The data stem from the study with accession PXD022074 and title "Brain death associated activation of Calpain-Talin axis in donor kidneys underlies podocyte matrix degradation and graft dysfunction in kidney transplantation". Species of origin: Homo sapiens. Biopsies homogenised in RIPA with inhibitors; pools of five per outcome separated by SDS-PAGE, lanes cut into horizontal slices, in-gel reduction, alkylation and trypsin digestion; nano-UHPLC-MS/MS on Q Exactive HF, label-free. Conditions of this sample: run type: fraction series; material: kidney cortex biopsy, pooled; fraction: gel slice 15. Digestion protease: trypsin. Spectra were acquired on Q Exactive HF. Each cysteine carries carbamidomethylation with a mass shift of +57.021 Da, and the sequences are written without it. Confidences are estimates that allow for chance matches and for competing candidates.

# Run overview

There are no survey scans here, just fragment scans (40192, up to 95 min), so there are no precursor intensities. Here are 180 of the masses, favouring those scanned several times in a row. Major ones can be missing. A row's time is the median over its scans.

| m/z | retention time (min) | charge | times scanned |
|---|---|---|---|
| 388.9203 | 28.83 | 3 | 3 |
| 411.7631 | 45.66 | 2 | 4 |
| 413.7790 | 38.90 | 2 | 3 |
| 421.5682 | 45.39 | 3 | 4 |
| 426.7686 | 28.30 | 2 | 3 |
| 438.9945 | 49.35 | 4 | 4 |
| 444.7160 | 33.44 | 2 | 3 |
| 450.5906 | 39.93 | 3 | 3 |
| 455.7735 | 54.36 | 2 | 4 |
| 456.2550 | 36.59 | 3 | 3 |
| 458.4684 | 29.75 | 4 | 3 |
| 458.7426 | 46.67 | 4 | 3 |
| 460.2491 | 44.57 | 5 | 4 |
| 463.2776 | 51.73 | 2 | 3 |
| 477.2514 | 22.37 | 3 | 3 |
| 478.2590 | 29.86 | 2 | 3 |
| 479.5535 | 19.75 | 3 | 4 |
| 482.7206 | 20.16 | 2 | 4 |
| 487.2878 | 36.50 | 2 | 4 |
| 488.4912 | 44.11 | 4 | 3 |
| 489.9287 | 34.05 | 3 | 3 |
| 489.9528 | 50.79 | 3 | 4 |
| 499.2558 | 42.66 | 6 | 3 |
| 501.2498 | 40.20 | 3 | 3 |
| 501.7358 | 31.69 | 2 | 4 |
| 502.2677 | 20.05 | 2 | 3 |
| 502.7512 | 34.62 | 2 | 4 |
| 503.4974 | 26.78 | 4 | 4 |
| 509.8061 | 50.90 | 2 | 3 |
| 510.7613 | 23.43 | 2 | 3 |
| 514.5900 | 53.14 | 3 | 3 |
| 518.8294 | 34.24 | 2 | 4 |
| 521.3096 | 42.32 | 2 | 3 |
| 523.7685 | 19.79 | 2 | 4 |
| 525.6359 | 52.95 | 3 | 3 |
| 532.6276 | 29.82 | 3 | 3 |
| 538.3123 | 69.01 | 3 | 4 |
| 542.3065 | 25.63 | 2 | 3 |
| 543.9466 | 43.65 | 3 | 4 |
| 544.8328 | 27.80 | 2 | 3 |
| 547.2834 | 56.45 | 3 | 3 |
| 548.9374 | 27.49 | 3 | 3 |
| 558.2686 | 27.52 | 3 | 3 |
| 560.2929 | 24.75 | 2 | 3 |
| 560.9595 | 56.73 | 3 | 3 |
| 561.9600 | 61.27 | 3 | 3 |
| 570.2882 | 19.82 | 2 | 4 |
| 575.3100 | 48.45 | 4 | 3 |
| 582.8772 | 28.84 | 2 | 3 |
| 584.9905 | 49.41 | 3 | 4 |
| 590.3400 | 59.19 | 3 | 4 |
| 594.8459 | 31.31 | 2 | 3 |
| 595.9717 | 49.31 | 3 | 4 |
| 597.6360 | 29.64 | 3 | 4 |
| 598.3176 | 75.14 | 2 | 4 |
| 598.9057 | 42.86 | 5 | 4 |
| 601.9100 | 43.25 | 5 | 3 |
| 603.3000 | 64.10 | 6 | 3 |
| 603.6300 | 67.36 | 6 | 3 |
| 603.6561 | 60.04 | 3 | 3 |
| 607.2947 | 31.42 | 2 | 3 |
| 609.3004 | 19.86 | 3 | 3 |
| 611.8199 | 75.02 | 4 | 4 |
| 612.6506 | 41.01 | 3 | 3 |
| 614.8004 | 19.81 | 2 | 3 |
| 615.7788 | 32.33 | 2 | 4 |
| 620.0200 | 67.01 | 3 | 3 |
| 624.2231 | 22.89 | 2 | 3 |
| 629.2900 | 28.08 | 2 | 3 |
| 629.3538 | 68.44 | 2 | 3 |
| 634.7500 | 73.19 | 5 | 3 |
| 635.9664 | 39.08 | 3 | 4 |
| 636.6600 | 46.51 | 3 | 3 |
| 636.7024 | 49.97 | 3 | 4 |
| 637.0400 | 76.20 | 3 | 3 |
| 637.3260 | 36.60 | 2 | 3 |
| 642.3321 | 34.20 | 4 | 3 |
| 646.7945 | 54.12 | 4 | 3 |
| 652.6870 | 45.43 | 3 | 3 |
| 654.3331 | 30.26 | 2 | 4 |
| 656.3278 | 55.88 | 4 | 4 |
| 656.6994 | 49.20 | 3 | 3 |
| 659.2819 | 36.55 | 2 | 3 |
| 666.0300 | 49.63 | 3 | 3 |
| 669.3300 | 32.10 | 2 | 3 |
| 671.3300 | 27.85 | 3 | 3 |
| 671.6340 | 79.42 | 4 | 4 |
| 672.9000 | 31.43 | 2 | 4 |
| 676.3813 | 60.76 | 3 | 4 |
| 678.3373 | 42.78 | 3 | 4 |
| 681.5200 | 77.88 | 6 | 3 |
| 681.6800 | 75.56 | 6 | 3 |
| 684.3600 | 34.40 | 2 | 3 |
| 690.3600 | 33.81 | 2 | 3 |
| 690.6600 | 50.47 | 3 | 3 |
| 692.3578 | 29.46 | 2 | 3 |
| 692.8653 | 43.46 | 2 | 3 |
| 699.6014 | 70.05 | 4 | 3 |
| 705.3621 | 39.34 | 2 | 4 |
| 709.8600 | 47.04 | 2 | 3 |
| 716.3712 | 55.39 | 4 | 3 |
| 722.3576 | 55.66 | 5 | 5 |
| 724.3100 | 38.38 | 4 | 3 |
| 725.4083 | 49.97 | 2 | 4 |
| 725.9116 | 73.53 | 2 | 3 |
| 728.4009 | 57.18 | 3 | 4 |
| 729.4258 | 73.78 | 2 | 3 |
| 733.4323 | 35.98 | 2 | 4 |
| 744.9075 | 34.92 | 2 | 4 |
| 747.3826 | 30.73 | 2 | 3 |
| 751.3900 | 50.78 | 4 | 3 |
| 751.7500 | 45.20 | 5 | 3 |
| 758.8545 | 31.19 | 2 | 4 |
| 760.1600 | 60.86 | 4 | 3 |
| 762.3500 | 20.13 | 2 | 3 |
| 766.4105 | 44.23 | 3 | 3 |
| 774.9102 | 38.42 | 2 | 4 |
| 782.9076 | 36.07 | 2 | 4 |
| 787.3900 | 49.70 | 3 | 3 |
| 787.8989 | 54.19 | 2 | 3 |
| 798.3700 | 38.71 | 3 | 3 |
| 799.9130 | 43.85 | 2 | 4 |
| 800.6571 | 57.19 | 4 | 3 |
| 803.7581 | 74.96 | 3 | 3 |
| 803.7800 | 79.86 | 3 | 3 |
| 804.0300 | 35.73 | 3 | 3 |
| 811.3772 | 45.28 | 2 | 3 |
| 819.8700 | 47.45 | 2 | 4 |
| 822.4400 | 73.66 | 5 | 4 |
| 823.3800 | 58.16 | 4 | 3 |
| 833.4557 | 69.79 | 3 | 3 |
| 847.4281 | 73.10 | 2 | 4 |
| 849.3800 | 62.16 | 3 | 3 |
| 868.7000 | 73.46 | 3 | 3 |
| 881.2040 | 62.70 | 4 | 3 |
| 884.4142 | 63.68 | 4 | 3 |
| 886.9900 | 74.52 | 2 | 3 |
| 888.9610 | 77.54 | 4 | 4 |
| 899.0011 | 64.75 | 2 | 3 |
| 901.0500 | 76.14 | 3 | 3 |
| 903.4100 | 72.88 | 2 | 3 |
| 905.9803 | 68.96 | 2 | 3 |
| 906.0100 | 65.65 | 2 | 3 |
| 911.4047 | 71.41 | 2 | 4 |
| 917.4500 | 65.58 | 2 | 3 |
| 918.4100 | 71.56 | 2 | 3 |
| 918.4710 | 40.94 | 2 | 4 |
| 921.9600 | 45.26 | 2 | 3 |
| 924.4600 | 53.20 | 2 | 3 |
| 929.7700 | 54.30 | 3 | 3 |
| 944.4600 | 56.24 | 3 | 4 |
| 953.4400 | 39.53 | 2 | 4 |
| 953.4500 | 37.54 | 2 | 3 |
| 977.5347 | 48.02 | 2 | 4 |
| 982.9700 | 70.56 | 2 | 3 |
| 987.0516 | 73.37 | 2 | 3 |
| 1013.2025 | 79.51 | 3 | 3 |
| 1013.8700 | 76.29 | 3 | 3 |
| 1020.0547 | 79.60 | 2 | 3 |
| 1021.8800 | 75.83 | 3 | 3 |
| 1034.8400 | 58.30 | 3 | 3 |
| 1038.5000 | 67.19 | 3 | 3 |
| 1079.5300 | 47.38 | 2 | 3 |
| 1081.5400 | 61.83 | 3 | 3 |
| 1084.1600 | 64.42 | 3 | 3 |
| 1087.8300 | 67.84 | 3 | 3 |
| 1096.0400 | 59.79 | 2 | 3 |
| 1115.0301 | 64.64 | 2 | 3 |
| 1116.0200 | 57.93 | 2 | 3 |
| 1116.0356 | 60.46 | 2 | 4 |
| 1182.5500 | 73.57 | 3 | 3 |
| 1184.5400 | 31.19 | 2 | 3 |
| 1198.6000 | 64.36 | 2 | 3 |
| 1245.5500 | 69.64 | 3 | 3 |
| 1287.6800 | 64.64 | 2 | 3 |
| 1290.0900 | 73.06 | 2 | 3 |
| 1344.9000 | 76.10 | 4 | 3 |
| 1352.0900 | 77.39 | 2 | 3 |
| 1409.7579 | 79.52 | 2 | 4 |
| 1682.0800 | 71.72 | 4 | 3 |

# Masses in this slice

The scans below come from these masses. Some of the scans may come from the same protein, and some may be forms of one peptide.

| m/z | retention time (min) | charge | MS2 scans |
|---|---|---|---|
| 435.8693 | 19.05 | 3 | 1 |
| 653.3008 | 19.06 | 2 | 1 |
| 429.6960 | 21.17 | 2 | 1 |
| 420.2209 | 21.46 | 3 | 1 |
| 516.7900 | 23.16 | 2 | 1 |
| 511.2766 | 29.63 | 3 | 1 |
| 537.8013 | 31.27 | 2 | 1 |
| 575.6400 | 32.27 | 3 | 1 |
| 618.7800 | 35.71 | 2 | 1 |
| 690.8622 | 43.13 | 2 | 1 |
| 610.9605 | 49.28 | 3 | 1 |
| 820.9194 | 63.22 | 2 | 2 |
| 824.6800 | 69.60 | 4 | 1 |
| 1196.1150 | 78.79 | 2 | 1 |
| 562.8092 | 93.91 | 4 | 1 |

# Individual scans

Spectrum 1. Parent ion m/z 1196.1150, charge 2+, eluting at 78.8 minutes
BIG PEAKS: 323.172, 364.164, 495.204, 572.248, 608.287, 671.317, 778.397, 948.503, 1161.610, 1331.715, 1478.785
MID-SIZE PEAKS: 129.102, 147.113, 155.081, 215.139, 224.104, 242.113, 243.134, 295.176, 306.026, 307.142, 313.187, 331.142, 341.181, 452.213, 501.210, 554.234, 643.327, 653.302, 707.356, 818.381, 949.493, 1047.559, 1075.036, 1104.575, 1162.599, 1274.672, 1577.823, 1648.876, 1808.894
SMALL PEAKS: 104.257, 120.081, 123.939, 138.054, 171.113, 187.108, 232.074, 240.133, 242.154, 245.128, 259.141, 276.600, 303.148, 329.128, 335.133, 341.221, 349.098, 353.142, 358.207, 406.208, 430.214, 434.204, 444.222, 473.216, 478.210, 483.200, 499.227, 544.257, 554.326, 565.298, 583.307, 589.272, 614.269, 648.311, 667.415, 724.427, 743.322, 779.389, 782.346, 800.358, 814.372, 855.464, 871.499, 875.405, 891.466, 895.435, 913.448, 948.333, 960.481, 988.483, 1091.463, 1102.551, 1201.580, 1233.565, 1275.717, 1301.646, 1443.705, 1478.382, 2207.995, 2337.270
What each peak is: immonium F = 120.081; y1-H2O = 129.102; y1 = 147.113; internal PG = 155.081; internal AV = 171.113; internal SV = 187.108; a2 = 215.139; internal PGS-H2O = 224.104; internal CA = 232.074; internal PGS = 242.113; b2 = 243.134; y2 = 307.142; internal VCA = 331.142; internal PGSV = 341.181; internal MGC = 349.098; y3 = 364.164; internal VCAV = 430.214; internal CAVF = 478.210; y4 = 495.204; internal PGSVC = 501.210; b6-H2O = 565.298; internal PGSVCA = 572.248; b6 = 583.307; y5 = 608.287; y6 = 707.356; y7 = 778.397; b8 = 814.372; y8 = 891.466; b9-H2O = 895.435; b9 = 913.448; y9 = 948.503; y10 = 1047.559; y22++ = 1075.036; y11 = 1104.575; y12 = 1161.610; y13 = 1274.672; y14 = 1331.715; b15 = 1443.705; y15 = 1478.785; y16 = 1577.823; y17 = 1648.876; y18 = 1808.894
Candidate: LEPGSVCAVFGLGGVGLAVIMGCK (confidence 99%)

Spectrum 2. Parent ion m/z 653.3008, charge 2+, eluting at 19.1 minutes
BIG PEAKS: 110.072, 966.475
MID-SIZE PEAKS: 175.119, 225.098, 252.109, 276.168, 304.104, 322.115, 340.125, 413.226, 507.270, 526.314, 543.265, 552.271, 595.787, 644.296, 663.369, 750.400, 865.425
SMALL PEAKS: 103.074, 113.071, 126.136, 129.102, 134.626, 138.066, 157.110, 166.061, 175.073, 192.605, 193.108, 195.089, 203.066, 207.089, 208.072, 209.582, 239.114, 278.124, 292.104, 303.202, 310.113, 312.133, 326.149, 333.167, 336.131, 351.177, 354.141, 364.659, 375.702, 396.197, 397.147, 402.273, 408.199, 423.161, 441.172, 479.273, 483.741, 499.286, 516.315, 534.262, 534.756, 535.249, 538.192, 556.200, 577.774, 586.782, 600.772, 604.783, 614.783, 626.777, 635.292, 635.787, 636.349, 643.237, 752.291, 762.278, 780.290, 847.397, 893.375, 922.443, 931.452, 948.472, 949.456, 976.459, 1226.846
What each peak is: immonium H = 110.072; y1-H2O = 157.110; a2 = 175.073; y1 = 175.119; b2 = 203.066; internal SH-H2O = 207.089; internal SH = 225.098; internal HT = 239.114; y2 = 276.168; a3 = 312.133; internal HTD-H2O = 336.131; b3 = 340.125; internal HTD = 354.141; y6++ = 375.702; y3-NH3 = 396.197; y3 = 413.226; b4-H2O = 423.161; b4 = 441.172; y8++ = 483.741; y4 = 526.314; b5-H2O = 538.192; y9-H2O++ = 543.265; y9++ = 552.271; b5 = 556.200; y10-H2O++ = 586.782; y10++ = 595.787; b6 = 643.237; prec-H2O++ = 644.296; y5 = 663.369; y6 = 750.400; a7 = 752.291; b7-H2O = 762.278; b7 = 780.290; y7 = 865.425; b8 = 893.375; y8-H2O = 948.472; y8-NH3 = 949.456; y8 = 966.475
Candidate: DSHTDSHLHTR (confidence 99%)

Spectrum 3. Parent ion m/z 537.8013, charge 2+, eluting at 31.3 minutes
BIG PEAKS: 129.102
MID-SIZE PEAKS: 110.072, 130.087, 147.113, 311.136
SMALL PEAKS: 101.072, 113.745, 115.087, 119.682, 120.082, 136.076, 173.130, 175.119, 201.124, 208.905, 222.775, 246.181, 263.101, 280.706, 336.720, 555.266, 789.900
What each peak is: no ion series assigned
Candidate: no reliable match

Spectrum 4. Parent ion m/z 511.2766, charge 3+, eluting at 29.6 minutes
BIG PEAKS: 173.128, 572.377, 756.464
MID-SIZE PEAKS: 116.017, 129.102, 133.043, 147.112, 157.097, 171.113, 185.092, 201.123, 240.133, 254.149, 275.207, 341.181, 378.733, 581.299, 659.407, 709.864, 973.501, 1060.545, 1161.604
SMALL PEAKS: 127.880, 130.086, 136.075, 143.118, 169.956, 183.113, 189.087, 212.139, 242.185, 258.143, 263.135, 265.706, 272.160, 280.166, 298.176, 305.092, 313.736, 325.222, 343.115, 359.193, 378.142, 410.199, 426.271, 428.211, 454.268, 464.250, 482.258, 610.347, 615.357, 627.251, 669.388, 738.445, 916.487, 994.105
What each peak is: y1-H2O = 129.102; y1-NH3 = 130.086; immonium C(cam) = 133.043; a2 = 143.118; y1 = 147.112; internal PS-CO = 157.097; b2 = 171.113; internal TV-CO = 173.128; internal TV-H2O = 183.113; internal PS = 185.092; internal TS = 189.087; internal TV = 201.123; internal GTV-H2O = 240.133; internal LK = 242.185; b3-H2O = 254.149; internal GTV = 258.143; b3 = 272.160; y2 = 275.207; internal PSL-H2O = 280.166; internal PSL = 298.176; internal SGC = 305.092; internal GTVT = 359.193; y7++ = 378.733; internal PSLK = 426.271; b5-H2O = 454.268; internal PSPSL = 482.258; y5 = 572.377; y11++ = 581.299; y6 = 659.407; y14++ = 709.864; y7-H2O = 738.445; y7 = 756.464; y8 = 916.487; y9 = 973.501; y10 = 1060.545; y11 = 1161.604
Candidate: IGTVTSGCPSPSLKK (confidence 99%)

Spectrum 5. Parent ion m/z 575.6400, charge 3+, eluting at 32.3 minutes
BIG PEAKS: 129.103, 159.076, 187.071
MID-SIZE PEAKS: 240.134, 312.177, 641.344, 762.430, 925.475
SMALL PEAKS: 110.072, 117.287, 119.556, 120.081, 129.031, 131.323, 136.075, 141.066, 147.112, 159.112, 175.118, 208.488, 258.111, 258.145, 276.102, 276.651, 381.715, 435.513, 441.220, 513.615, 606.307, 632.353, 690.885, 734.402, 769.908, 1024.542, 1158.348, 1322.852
What each peak is: immonium H = 110.072; a2 = 159.076; y1 = 175.118; b2 = 187.071; internal EK-H2O = 240.134; b3 = 258.111; internal EK = 258.145; y4-NH3++ = 276.651; y2 = 312.177; y3 = 441.220; y13+++ = 513.615; y10-H2O++ = 632.353; y10++ = 641.344; y11++ = 690.885; y12++ = 734.402; y13++ = 769.908; y7 = 925.475; y8 = 1024.542
Candidate: DAASVEKVLDQKEHR (confidence 90%)

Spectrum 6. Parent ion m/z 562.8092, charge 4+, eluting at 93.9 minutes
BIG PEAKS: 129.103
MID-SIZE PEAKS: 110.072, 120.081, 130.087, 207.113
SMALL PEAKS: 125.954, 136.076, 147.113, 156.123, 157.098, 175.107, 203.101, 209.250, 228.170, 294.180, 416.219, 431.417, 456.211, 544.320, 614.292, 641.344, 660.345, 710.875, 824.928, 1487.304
What each peak is: immonium H = 110.072; immonium F = 120.081; y1-H2O = 129.103; y1-NH3 = 130.087; y1 = 147.113; b2 = 228.170; y2 = 294.180; y4 = 544.320; y5-H2O = 641.344; y10++ = 660.345; y11++ = 710.875; y13++ = 824.928
Candidate: VKTTGIVETHFTFKDLHFK (confidence 90%)

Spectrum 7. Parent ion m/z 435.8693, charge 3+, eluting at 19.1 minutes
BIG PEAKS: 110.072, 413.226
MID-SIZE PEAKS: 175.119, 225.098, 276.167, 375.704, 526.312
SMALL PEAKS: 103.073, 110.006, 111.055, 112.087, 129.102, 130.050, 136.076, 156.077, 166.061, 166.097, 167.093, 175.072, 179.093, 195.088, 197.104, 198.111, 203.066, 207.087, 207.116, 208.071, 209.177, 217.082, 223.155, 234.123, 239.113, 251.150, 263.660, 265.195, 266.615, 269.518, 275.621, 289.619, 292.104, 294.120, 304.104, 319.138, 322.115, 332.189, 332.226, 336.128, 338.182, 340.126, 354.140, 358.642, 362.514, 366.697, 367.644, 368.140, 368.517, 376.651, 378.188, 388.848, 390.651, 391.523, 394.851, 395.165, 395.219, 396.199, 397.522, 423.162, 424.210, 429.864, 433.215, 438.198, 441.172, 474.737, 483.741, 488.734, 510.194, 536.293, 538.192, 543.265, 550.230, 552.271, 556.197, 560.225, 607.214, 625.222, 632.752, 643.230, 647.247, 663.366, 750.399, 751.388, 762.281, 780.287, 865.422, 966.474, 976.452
Same neutral mass as scan 2, at another charge and at about the same time. The peaks in common include scan 2's y4, y5, y6, y6++, y7, y8, y8++ and y9++.
What each peak is: immonium H = 110.072; immonium R-NH3 = 112.087; a2 = 175.072; y1 = 175.119; internal SH-CO = 197.104; y3-H2O++ = 198.111; b2 = 203.066; internal SH-H2O = 207.087; y3++ = 207.116; internal TD = 217.082; internal HL-CO = 223.155; internal SH = 225.098; internal HT = 239.113; internal HL = 251.150; y4++ = 263.660; y2 = 276.167; b6++ = 322.115; y5++ = 332.189; internal HTD-H2O = 336.128; internal SHL = 338.182; b3 = 340.126; internal HTD = 354.140; y6-H2O++ = 366.697; y9+++ = 368.517; y6++ = 375.704; b7++ = 390.651; y3-H2O = 395.219; y3-NH3 = 396.199; y3 = 413.226; b4-H2O = 423.162; y7-H2O++ = 424.210; prec-H2O+++ = 429.864; y7++ = 433.215; b4 = 441.172; y8-H2O++ = 474.737; y8++ = 483.741; y4 = 526.312; b5-H2O = 538.192; y9-H2O++ = 543.265; y9++ = 552.271; b5 = 556.197; b6-H2O = 625.222; b6 = 643.230; y5 = 663.366; y6 = 750.399; b7-H2O = 762.281; b7 = 780.287; y7 = 865.422; y8 = 966.474
Candidate: DSHTDSHLHTR (confidence 99%)

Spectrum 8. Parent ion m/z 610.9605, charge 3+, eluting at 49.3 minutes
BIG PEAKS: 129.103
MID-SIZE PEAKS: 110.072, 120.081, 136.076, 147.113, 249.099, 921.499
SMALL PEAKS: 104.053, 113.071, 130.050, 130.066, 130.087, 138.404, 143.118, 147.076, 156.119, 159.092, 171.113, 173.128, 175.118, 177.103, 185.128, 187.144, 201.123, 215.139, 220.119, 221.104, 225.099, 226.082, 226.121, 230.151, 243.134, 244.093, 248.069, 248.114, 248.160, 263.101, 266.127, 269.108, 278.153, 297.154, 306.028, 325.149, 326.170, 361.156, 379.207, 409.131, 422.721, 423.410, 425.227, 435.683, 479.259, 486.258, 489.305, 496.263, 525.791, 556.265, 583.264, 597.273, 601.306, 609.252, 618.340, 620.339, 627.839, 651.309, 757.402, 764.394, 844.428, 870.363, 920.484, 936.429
What each peak is: immonium M = 104.053; immonium H = 110.072; immonium F = 120.081; y1-H2O = 129.103; y1-NH3 = 130.087; y1 = 147.113; y2-H2O = 230.151; b2-H2O = 248.114; y2 = 248.160; b2-NH3 = 249.099; b2 = 266.127; internal CSL = 361.156; y6++ = 379.207; b3-NH3 = 409.131; y7++ = 422.721; b7-H2O++ = 435.683; y4 = 489.305; b10-H2O++ = 597.273; b5-NH3 = 609.252; y5 = 620.339; y6 = 757.402; y7 = 844.428; b7-H2O = 870.363
Candidate: QHCSLFDVSHMLQTK (confidence 99%)

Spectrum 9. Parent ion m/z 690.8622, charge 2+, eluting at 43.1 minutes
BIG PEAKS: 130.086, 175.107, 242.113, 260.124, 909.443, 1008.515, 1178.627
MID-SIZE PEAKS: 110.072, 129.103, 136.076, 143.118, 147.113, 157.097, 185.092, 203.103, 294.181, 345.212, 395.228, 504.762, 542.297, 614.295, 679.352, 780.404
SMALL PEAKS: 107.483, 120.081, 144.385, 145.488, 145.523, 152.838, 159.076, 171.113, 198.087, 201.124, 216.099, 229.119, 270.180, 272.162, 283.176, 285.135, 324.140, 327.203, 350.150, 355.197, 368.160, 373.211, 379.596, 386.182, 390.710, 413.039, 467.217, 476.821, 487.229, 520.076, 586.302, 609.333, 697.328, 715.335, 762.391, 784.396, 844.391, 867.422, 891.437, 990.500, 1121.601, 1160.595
What each peak is: immonium H = 110.072; immonium F = 120.081; y1-H2O = 129.103; y1-NH3 = 130.086; internal GI-CO = 143.118; y1 = 147.113; internal TG = 159.076; internal GI = 171.113; a2 = 175.107; b2-H2O = 185.092; internal VE-CO = 201.124; b2 = 203.103; internal VE = 229.119; b3-H2O = 242.113; b3 = 260.124; internal GIV = 270.180; internal TGI = 272.162; internal HF = 285.135; y2 = 294.181; a4 = 345.212; b4-H2O = 355.197; b4 = 373.211; internal THF = 386.182; y3 = 395.228; internal THFT = 487.229; y8++ = 504.762; y4 = 542.297; y5 = 679.352; y6-H2O = 762.391; y6 = 780.404; y7-H2O = 891.437; y7 = 909.443; y8-H2O = 990.500; y8 = 1008.515; y9 = 1121.601; y10 = 1178.627
Candidate: TTGIVETHFTFK (confidence 99%)

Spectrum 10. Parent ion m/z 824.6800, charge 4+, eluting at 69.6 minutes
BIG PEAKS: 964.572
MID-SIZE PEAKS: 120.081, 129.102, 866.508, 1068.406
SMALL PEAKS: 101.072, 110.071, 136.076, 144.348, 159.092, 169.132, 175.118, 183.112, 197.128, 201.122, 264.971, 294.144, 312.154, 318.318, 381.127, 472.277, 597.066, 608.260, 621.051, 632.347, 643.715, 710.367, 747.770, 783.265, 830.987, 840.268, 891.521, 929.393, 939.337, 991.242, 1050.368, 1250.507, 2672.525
What each peak is: immonium H = 110.071; y1-H2O = 129.102; immonium Y = 136.076; internal VP-CO = 169.132; internal IS-H2O = 183.112; internal VP = 197.128; internal IS = 201.122; b3 = 381.127; y4 = 472.277; b7 = 783.265; y16++ = 830.987; b8 = 840.268; y17++ = 866.508; b9 = 939.337; y19++ = 964.572; b10-H2O = 1050.368; b10 = 1068.406; b12-H2O = 1250.507
Candidate: CGYTGEDGVEISVPVAGAVHLATAILKNPEVK at M+1 (confidence 90%)

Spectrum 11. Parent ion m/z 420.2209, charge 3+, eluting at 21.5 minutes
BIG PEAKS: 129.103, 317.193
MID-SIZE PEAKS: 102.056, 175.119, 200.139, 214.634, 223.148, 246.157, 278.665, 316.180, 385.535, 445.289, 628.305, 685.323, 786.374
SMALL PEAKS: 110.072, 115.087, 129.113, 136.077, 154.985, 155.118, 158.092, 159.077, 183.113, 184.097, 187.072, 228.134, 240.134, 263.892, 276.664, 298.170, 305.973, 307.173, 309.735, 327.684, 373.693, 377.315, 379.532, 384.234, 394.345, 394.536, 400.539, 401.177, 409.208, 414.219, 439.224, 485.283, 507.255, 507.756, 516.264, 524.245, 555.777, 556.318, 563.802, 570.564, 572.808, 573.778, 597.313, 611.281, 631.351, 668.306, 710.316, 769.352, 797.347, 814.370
What each peak is: immonium E = 102.056; immonium R = 129.113; y1-NH3 = 158.092; internal GE-CO = 159.077; y1 = 175.119; internal GE = 187.072; a2 = 200.139; y4-NH3++ = 214.634; y4++ = 223.148; b2 = 228.134; y2 = 246.157; y5-H2O++ = 278.665; y6-H2O++ = 307.173; y6++ = 316.180; y3 = 317.193; y7++ = 373.693; b3 = 384.234; internal RED = 401.177; prec-H2O+++ = 414.219; y4 = 445.289; b9++ = 507.255; y9-NH3++ = 507.756; y9++ = 516.264; y5-H2O = 556.318; y10-H2O++ = 563.802; y10++ = 572.808; b5-NH3 = 611.281; b5 = 628.305; y6 = 631.351; b6-NH3 = 668.306; b6 = 685.323; a7 = 786.374; b7-NH3 = 797.347; b7 = 814.370
Candidate: NLREDGEKAAR (confidence 99%)

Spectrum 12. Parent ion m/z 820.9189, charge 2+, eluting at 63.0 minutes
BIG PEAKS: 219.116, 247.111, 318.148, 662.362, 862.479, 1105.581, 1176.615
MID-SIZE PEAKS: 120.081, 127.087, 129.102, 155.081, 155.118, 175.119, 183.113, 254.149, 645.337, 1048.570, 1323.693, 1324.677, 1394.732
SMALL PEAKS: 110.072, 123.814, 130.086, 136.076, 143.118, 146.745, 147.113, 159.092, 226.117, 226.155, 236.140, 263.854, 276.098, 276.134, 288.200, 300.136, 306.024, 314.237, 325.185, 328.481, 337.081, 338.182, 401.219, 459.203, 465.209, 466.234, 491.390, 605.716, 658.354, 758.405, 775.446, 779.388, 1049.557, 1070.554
What each peak is: immonium F = 120.081; immonium Y = 136.076; immonium W = 159.092; y1 = 175.119; b2-CH4SO = 183.113; a2 = 219.116; b2 = 247.111; b3-CH4SO = 254.149; internal FAG = 276.134; b3-H2O = 300.136; b3 = 318.148; internal PVQ = 325.185; y2 = 338.182; b4-CH4SO = 401.219; y3 = 466.234; y5-NH3 = 645.337; y5 = 662.362; y6 = 775.446; y7 = 862.479; y8 = 1048.570; y9 = 1105.581; y10 = 1176.615; y11 = 1323.693; y12 = 1394.732
Candidate: M[+15.9949]VAFAGWSLPVQYR (confidence 99%)

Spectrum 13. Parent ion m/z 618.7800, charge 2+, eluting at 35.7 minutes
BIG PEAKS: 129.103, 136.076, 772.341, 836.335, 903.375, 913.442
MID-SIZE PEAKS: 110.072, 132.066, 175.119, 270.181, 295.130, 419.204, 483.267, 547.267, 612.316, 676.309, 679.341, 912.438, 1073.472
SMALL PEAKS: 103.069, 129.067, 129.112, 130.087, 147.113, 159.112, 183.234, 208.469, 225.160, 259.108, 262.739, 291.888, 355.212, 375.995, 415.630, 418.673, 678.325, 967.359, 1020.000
What each peak is: a2 = 129.103; immonium R = 129.112; y1 = 175.119; b3 = 270.181; y7++ = 418.673; y3 = 419.204; y5-CH4SO = 483.267; y5 = 547.267; y6 = 676.309; y7-CH4SO = 772.341; y7 = 836.335; y8-CH4SO = 903.375
Candidate: VGLMCEGAPM[+15.9949]R (confidence 99%)

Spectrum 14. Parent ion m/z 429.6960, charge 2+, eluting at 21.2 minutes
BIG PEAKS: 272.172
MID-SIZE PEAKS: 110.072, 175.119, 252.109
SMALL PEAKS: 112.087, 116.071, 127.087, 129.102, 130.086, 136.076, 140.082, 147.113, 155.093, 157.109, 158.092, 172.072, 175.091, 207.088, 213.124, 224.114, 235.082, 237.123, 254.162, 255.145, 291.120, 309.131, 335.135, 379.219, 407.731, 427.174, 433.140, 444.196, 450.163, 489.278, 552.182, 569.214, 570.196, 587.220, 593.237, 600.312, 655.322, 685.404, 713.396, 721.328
What each peak is: immonium H = 110.072; immonium R-NH3 = 112.087; immonium Y = 136.076; y1-H2O = 157.109; y1-NH3 = 158.092; internal NG = 172.072; y1 = 175.119; a2 = 224.114; b2-NH3 = 235.082; b2 = 252.109; y2-H2O = 254.162; y2-NH3 = 255.145; y2 = 272.172; b3-H2O = 291.120; b3 = 309.131; internal NGY = 335.135; internal NGYD = 450.163; b5-H2O = 569.214; b5-NH3 = 570.196; b5 = 587.220; y6 = 721.328
Candidate: HNGYDPR (confidence 99%)

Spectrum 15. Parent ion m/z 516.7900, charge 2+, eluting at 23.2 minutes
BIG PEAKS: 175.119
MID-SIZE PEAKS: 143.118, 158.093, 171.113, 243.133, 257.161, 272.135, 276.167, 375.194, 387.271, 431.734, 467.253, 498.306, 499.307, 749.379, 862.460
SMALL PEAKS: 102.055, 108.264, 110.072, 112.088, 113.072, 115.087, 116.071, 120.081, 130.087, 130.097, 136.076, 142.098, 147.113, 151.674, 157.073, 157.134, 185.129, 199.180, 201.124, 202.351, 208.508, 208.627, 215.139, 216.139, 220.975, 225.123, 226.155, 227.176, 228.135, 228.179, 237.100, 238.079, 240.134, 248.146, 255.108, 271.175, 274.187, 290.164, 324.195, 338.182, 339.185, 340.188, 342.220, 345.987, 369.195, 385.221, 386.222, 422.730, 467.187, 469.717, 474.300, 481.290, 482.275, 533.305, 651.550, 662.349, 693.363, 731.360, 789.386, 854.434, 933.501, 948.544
What each peak is: immonium E = 102.055; immonium R-NH3 = 112.088; a2 = 143.118; internal AL-CO = 157.134; y1-NH3 = 158.093; b2 = 171.113; y1 = 175.119; internal AL = 185.129; internal LS = 201.124; y2 = 276.167; y6++ = 375.194; y7-H2O++ = 422.730; y7++ = 431.734; y8++ = 467.253; y4 = 533.305; y5 = 662.349; y6 = 749.379; y7 = 862.460; y8 = 933.501
Candidate: VALSEKETR (confidence 99%)

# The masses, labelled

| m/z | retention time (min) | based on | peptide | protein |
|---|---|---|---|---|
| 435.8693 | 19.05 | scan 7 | DSHTDSHLHTR | AMT |
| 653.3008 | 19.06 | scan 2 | DSHTDSHLHTR | AMT |
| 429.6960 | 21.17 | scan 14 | HNGYDPR | CKMT1A (or a close relative) |
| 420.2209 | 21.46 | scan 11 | NLREDGEKAAR | GNAI2 (or a close relative) |
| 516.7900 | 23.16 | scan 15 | VALSEKETR | PHKG2 |
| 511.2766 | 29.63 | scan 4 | IGTVTSGCPSPSLKK | AMT |
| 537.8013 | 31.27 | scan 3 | unassigned | - |
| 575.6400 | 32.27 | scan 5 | DAASVEKVLDQKEHR | HNRNPAB |
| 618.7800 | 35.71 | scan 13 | VGLMCEGAPM[+15.9949]R | AMT |
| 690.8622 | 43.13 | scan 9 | TTGIVETHFTFK | GNAI2 (or a close relative) |
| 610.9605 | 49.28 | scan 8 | QHCSLFDVSHMLQTK | AMT |
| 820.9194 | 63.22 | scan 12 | M[+15.9949]VAFAGWSLPVQYR | AMT |
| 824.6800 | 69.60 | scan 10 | CGYTGEDGVEISVPVAGAVHLATAILKNPEVK at M+1 | AMT |
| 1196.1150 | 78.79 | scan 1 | LEPGSVCAVFGLGGVGLAVIMGCK | ADH5 |
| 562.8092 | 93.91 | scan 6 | VKTTGIVETHFTFKDLHFK | GNAI2 (or a close relative) |

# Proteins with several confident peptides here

- Scans 2, 4, 7, 8, 10, 12 and 13: 6 peptides of Aminomethyltransferase, mitochondrial (AMT, P48728). These scans cover residues 49-88, 223-254, 321-331 and 344-358 of its 403 residues.
- Scans 6, 9 and 11: 3 peptides of Guanine nucleotide-binding protein G(i) subunit alpha-2 (GNAI2, P04899). These scans cover residues 22-32 and 180-198 of its 355 residues. Each could also come from a close relative.